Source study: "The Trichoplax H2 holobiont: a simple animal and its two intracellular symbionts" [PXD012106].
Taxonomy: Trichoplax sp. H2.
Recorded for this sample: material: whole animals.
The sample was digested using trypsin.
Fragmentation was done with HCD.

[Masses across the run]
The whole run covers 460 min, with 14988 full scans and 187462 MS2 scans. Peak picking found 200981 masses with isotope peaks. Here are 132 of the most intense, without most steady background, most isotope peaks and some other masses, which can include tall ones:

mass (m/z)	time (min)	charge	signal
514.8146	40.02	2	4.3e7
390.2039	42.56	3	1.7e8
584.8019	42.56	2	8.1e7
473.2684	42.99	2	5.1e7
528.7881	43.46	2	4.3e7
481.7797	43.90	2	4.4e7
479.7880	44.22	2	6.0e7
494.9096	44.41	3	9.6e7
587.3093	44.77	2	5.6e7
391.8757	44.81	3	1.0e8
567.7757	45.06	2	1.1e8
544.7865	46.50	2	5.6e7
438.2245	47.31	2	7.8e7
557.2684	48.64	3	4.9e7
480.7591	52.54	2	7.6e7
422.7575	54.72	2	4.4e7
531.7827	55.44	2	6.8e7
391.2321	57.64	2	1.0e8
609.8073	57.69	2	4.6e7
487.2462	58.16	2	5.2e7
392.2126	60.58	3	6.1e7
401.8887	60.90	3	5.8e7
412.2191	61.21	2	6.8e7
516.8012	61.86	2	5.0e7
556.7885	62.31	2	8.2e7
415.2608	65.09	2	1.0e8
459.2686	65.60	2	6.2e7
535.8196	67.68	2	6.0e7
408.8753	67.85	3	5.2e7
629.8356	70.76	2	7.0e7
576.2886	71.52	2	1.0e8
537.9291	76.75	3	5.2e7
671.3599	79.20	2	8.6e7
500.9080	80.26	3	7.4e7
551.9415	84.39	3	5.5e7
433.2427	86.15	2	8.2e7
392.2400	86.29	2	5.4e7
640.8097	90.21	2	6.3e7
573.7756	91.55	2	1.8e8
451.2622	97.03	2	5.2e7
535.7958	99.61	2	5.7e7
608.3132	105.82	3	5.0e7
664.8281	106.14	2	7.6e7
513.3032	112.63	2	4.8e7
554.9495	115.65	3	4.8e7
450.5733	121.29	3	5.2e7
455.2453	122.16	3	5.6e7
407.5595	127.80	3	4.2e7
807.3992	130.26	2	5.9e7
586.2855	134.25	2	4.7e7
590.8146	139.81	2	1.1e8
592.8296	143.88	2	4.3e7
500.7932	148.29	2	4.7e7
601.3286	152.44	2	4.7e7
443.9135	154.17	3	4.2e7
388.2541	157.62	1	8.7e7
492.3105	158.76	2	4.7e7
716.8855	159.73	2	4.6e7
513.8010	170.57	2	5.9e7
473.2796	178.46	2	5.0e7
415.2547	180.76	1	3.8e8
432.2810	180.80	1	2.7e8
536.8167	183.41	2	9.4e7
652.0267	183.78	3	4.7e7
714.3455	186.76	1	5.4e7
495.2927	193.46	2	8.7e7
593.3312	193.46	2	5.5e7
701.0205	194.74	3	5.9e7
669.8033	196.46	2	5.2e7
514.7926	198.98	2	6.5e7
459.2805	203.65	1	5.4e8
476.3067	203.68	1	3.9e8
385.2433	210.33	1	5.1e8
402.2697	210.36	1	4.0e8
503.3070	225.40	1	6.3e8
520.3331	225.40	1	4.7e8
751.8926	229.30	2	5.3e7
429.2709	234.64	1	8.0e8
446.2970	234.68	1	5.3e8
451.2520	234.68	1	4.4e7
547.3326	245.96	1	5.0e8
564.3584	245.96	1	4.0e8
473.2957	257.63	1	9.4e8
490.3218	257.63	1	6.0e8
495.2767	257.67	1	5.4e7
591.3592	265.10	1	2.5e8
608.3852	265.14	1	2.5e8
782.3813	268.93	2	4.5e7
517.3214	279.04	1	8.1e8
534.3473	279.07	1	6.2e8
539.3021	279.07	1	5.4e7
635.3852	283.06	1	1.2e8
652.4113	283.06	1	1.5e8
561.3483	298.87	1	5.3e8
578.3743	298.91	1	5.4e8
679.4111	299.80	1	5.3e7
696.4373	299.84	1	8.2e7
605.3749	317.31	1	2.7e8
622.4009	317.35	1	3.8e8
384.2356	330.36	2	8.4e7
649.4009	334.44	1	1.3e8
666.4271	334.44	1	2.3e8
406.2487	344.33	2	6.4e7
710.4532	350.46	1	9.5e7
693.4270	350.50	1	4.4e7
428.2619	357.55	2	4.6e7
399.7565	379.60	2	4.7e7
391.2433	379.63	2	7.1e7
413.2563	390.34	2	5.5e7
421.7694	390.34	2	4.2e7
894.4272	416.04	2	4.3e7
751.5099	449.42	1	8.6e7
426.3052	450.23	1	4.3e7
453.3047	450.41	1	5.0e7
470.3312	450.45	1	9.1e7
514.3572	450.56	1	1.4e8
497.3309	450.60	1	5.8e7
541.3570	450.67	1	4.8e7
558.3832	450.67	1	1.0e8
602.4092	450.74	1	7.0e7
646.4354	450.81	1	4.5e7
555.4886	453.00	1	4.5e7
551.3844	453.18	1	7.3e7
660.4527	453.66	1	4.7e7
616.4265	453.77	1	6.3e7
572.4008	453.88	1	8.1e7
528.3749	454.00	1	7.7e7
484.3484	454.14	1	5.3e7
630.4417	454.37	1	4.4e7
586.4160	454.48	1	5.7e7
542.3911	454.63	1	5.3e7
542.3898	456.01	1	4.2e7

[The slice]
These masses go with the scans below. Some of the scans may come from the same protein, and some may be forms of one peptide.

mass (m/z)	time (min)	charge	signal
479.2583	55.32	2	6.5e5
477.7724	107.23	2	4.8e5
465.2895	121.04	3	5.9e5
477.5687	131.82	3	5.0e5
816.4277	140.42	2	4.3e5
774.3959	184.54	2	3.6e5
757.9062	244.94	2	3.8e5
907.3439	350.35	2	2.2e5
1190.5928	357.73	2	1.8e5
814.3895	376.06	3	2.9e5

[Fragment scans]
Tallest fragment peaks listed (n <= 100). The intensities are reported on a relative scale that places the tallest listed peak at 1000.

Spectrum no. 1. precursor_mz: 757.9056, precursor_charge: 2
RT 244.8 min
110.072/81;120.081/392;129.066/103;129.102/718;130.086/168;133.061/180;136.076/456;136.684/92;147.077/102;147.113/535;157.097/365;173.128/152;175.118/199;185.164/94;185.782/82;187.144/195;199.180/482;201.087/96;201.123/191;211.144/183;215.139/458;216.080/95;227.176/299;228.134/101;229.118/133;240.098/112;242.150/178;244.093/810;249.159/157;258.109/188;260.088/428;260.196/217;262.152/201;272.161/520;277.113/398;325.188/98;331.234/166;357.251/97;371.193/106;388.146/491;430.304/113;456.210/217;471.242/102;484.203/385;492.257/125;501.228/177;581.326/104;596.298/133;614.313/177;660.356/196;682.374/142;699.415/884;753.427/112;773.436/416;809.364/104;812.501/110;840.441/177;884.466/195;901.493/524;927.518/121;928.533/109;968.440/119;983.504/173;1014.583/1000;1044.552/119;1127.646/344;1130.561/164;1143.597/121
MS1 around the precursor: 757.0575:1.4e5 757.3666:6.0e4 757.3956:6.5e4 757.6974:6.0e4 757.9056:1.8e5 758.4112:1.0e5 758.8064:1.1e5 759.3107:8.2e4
Sequence: SGDQLLQIDDVALK
Conf.: 99%
From: PDZ domain-containing protein (TRIADDRAFT_27973, B3S1C8, Trichoplax adhaerens)
Identified fragments: y1-H2O = 129.102, y1-NH3 = 130.086, y1 = 147.113, b3 = 260.088, y2 = 260.196, y3 = 331.234, b4 = 388.146, y4 = 430.304, b5-NH3 = 484.203, b5 = 501.228, b6-H2O = 596.298, b6 = 614.313, y6 = 660.356, y7 = 773.436, y8-NH3 = 884.466, y8 = 901.493, y9 = 1014.583

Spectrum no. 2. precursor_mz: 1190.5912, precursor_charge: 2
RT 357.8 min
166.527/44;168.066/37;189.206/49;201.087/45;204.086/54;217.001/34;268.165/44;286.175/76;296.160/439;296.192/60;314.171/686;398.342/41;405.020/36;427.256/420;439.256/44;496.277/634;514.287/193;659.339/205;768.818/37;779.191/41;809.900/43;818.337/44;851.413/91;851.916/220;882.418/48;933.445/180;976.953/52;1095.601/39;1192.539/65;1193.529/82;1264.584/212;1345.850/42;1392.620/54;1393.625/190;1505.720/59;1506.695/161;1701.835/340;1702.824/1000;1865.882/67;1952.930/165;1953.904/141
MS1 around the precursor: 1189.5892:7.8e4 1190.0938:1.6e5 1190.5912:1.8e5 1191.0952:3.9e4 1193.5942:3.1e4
Sequence: none found

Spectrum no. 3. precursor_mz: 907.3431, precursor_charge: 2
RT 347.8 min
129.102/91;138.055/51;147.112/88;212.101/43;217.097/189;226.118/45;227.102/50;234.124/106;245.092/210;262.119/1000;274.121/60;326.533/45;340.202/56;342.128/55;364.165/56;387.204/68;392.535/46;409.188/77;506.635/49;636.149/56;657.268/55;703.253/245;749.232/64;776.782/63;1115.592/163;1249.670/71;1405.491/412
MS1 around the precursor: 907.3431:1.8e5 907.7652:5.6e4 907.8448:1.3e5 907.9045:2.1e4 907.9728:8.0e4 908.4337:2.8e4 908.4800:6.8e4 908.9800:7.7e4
Sequence: unknown

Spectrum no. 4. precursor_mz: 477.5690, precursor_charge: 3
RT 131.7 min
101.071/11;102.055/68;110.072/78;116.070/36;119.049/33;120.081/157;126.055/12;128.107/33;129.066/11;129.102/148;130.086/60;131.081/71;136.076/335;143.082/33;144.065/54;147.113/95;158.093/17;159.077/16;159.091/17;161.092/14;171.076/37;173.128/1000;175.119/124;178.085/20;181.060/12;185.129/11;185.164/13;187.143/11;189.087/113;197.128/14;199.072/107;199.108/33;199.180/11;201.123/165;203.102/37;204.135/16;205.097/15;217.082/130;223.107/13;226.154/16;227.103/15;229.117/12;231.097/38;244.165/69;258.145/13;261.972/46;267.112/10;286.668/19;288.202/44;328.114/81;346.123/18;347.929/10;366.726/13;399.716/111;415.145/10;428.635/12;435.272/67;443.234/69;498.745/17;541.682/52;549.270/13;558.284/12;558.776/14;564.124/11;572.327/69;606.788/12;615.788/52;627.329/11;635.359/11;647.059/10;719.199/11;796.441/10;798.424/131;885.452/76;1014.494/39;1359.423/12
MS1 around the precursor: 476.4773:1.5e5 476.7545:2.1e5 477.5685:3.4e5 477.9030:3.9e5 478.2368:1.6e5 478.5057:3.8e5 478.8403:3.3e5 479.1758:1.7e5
Sequence: SLDTESPEHFIR
Conf.: 99%
From: PDZ domain-containing protein (TRIADDRAFT_27973, B3S1C8, Trichoplax adhaerens)
Identified fragments: imm(E) = 102.055, imm(H) = 110.072, imm(F) = 120.081, y1-NH3 = 158.093, a2 = 173.128, y1 = 175.119, int. DT-CO = 189.087, int. DT-H2O = 199.072, int. PE-CO = 199.108, b2 = 201.123, int. TE-CO = 203.102, int. DT = 217.082, int. PE = 227.103, int. LD = 229.117, int. TE = 231.097, y4 2+ = 286.668, y2 = 288.202, int. DTE-H2O = 328.114, int. DTE = 346.123, y6 2+ = 399.716, y3 = 435.272, y7 2+ = 443.234, y8-H2O 2+ = 498.745, y9-H2O 2+ = 549.270, y9 2+ = 558.284, y4 = 572.327, y10-H2O 2+ = 606.788, y10 2+ = 615.788, y6 = 798.424, y7 = 885.452, y8 = 1014.494

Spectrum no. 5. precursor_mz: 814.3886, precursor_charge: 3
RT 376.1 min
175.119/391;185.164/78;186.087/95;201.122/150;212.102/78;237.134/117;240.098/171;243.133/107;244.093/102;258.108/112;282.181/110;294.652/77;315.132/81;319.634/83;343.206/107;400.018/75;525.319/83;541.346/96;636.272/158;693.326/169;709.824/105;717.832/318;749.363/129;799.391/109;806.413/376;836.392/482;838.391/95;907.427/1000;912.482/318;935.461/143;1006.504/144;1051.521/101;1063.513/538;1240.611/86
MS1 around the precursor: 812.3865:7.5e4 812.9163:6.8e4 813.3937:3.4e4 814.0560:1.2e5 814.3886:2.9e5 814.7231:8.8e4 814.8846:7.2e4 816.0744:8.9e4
Sequence: no peptide assigned

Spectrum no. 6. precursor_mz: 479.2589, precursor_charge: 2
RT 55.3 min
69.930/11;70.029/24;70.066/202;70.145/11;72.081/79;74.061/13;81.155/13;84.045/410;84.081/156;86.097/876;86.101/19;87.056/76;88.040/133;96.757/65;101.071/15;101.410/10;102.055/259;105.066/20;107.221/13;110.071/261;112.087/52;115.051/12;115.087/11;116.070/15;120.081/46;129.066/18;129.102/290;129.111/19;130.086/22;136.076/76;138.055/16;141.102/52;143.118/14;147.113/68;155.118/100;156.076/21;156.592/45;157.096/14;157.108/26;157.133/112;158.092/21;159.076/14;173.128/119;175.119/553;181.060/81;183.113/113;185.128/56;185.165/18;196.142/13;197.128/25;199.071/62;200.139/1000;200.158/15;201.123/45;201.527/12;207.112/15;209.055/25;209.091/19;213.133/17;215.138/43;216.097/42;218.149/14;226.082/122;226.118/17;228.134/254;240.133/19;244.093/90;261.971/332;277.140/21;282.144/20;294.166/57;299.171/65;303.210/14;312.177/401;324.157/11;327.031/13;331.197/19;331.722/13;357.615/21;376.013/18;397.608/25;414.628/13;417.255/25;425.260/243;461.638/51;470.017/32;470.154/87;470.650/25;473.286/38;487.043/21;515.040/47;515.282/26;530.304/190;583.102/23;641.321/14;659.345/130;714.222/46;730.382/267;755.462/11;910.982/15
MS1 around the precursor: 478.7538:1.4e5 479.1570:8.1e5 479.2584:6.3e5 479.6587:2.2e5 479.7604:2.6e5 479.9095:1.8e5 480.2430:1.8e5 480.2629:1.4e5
Sequence: NIAEGGVAAR
Conf.: 99%
From: PDZ domain-containing protein (TRIADDRAFT_27973, B3S1C8, Trichoplax adhaerens)
Identified fragments: imm(V) = 72.081, imm(E-H2O) = 84.045, imm(L/I) = 86.097, a1 = 87.056, imm(E) = 102.055, imm(R-NH3) = 112.087, int. GG = 115.051, int. GV-CO = 129.102, int. GV = 157.096, y1-H2O = 157.108, int. IA-CO = 157.133, y1-NH3 = 158.092, y1 = 175.119, int. IA = 185.128, a2 = 200.139, int. EGG-H2O = 226.082, b2 = 228.134, int. EGG = 244.093, b3-NH3 = 282.144, b3 = 299.171, y5 = 473.286, y6 = 530.304, b7 = 641.321, y7 = 659.345, y8 = 730.382

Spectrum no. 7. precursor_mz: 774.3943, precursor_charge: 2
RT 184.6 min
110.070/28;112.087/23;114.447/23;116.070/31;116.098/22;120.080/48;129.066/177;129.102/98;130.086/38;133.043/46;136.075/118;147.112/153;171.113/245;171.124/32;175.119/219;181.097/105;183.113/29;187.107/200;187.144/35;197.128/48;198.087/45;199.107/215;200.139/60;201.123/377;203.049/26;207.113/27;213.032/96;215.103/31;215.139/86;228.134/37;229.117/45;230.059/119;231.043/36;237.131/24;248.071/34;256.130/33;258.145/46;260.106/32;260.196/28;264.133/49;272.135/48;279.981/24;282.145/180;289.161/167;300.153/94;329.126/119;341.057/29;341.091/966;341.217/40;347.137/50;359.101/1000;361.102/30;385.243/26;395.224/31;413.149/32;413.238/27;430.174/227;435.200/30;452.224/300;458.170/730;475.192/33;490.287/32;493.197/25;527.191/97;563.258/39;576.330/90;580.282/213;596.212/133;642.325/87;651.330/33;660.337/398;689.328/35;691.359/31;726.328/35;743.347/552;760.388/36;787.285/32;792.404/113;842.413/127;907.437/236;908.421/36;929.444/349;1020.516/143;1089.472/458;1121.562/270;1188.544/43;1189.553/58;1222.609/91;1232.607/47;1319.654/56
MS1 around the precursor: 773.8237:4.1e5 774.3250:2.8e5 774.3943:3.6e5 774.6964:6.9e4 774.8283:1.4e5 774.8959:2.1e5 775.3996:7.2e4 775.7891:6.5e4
Sequence: DIPTTIDTDNTTLK
Conf.: 99%
From: PDZ domain-containing protein (TRIADDRAFT_27973, B3S1C8, Trichoplax adhaerens)
Identified fragments: y1-H2O = 129.102, y1-NH3 = 130.086, y1 = 147.112, a2 = 201.123, b2 = 229.117, y2 = 260.196, y5 = 576.330, y12-H2O 2+ = 651.330, y12 2+ = 660.337, y6 = 691.359, y7 = 792.404, y8 = 907.437, y9 = 1020.516, y10 = 1121.562, y11 = 1222.609, y12 = 1319.654

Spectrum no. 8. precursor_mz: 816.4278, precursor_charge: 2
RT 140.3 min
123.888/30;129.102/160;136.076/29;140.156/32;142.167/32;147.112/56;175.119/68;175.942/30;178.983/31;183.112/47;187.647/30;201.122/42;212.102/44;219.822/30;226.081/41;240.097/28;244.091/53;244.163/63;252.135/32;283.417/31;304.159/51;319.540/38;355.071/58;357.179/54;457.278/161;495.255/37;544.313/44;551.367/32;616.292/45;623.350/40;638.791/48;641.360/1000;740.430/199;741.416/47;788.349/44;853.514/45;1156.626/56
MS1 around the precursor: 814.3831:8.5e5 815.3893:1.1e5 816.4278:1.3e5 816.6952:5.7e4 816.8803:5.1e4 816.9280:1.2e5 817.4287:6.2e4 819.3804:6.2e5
Sequence: ISSSTSSELVPSPNVK
Conf.: 99%
From: PDZ domain-containing protein (TRIADDRAFT_27973, B3S1C8, Trichoplax adhaerens)
Identified fragments: y1-H2O = 129.102, y1 = 147.112, b2-H2O = 183.112, b2 = 201.122, int. PN = 212.102, b4-H2O = 357.179, y4 = 457.278, int. PSPNV = 495.255, y5 = 544.313, y6-H2O = 623.350, y6 = 641.360, y7 = 740.430, y8 = 853.514, y11 = 1156.626

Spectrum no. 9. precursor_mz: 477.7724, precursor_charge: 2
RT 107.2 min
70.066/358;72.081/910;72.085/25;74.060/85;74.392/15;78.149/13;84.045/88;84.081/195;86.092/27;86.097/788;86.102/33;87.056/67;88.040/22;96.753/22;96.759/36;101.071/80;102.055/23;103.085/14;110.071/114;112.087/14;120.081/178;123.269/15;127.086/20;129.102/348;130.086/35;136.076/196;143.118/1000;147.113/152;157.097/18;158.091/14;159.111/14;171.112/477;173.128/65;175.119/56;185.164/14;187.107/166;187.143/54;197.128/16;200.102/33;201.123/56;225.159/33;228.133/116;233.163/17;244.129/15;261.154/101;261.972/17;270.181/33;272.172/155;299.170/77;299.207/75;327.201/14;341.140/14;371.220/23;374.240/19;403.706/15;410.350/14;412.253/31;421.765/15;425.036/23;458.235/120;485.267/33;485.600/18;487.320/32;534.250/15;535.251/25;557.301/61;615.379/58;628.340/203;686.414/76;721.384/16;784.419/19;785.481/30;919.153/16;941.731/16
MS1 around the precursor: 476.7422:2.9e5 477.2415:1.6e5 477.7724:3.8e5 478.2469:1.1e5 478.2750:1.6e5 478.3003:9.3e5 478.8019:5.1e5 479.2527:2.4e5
Sequence: GLGVAVGEPR
Conf.: 99%
From: PDZ domain-containing protein (TRIADDRAFT_27973, B3S1C8, Trichoplax adhaerens)
Identified fragments: imm(P) = 70.066, imm(V) = 72.081, imm(E-H2O) = 84.045, imm(L/I) = 86.097, imm(E) = 102.055, imm(R-NH3) = 112.087, int. GV-CO = 129.102, a2 = 143.118, int. GV = 157.097, y1-NH3 = 158.091, b2 = 171.112, y1 = 175.119, b3 = 228.133, int. LGV = 270.181, y2 = 272.172, a4 = 299.207, b4 = 327.201, y4 = 458.235, y5 = 557.301, y6 = 628.340, y8 = 784.419

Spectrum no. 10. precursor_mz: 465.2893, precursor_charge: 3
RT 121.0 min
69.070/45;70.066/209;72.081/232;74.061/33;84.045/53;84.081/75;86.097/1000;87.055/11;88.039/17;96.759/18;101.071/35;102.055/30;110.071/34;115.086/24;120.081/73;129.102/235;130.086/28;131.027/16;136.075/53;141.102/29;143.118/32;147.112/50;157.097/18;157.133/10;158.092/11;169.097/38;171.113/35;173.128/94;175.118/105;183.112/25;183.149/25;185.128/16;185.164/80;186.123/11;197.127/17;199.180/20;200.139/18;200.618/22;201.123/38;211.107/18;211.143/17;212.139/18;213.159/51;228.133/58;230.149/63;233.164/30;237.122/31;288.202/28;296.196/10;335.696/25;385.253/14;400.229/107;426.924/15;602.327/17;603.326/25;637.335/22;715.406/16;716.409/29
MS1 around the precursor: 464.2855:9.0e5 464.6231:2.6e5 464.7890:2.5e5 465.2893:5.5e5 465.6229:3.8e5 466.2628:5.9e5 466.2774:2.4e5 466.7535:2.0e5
Sequence: IGITKPITAVPQR
Conf.: 65%
From: PDZ domain-containing protein (TRIADDRAFT_27973, B3S1C8, Trichoplax adhaerens), if the peptide is right
Identified fragments: imm(P) = 70.066, imm(V) = 72.081, imm(T) = 74.061, imm(Q-NH3) = 84.045, imm(K-NH3) = 84.081, imm(L/I) = 86.097, imm(Q) = 101.071, a2 = 143.118, y1-NH3 = 158.092, b2 = 171.113, y1 = 175.118, int. PI-CO = 183.149, int. VP = 197.127, y3 2+ = 200.618, int. PI = 211.143, int. TK-H2O = 212.139, int. TK = 230.149, y3 = 400.229

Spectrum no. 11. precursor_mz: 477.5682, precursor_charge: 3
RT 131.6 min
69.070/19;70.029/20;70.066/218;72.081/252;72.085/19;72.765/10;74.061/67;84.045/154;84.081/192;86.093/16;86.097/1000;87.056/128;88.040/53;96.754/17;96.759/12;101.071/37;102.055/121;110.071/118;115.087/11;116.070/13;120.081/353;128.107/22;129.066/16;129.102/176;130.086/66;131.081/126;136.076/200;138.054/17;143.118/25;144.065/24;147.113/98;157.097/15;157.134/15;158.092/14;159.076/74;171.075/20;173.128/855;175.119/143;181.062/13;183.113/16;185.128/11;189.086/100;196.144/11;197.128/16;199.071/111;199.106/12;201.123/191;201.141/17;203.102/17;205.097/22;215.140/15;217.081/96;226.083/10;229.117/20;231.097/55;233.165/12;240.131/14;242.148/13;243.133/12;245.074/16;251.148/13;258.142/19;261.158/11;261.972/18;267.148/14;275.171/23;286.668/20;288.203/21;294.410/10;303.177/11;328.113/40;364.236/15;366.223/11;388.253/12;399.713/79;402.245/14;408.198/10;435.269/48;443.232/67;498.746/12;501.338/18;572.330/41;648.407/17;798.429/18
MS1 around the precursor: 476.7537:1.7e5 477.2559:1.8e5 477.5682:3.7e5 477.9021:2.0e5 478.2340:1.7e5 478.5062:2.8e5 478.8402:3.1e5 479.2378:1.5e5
Same precursor as scan 4 and at about the same time. The peaks in common include scan 4's y1, y2, y3, y4, y4 2+, y6, y6 2+ and y7 2+.
Sequence: SLDTESPEHFIR
Conf.: 99%
From: PDZ domain-containing protein (TRIADDRAFT_27973, B3S1C8, Trichoplax adhaerens)
Identified fragments: imm(P) = 70.066, imm(T) = 74.061, imm(E-H2O) = 84.045, imm(L/I) = 86.097, imm(D) = 88.040, imm(E) = 102.055, imm(H) = 110.071, imm(F) = 120.081, y1-NH3 = 158.092, a2 = 173.128, y1 = 175.119, b2-H2O = 183.113, int. DT-CO = 189.086, int. DT-H2O = 199.071, b2 = 201.123, int. TE-CO = 203.102, int. DT = 217.081, int. LD = 229.117, int. TE = 231.097, int. FI-CO = 233.165, int. FI = 261.158, y4 2+ = 286.668, y2 = 288.203, y6 2+ = 399.713, y3 = 435.269, y7 2+ = 443.232, y8-H2O 2+ = 498.746, y4 = 572.330, y6 = 798.429

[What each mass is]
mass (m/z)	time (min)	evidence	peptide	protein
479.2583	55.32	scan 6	NIAEGGVAAR	PDZ domain-containing protein (B3S1C8)
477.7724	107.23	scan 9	GLGVAVGEPR	PDZ domain-containing protein (B3S1C8)
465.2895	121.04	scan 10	IGITKPITAVPQR (uncertain)	PDZ domain-containing protein (B3S1C8), if the peptide is right
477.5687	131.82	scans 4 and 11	SLDTESPEHFIR	PDZ domain-containing protein (B3S1C8)
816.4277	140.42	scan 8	ISSSTSSELVPSPNVK	PDZ domain-containing protein (B3S1C8)
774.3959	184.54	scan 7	DIPTTIDTDNTTLK	PDZ domain-containing protein (B3S1C8)
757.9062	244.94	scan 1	SGDQLLQIDDVALK	PDZ domain-containing protein (B3S1C8)
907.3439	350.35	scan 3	unknown	-
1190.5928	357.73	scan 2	unknown	-
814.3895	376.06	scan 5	unknown	-

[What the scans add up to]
- Scans 1, 4, 6, 7, 8, 9 and 11: 6 peptides of PDZ domain-containing protein (TRIADDRAFT_27973, B3S1C8, Trichoplax adhaerens). These scans cover residues 300-313, 560-571, 1340-1349, 1362-1371 and 1810-1839 of its 1926 residues. Scan 10 may belong here too.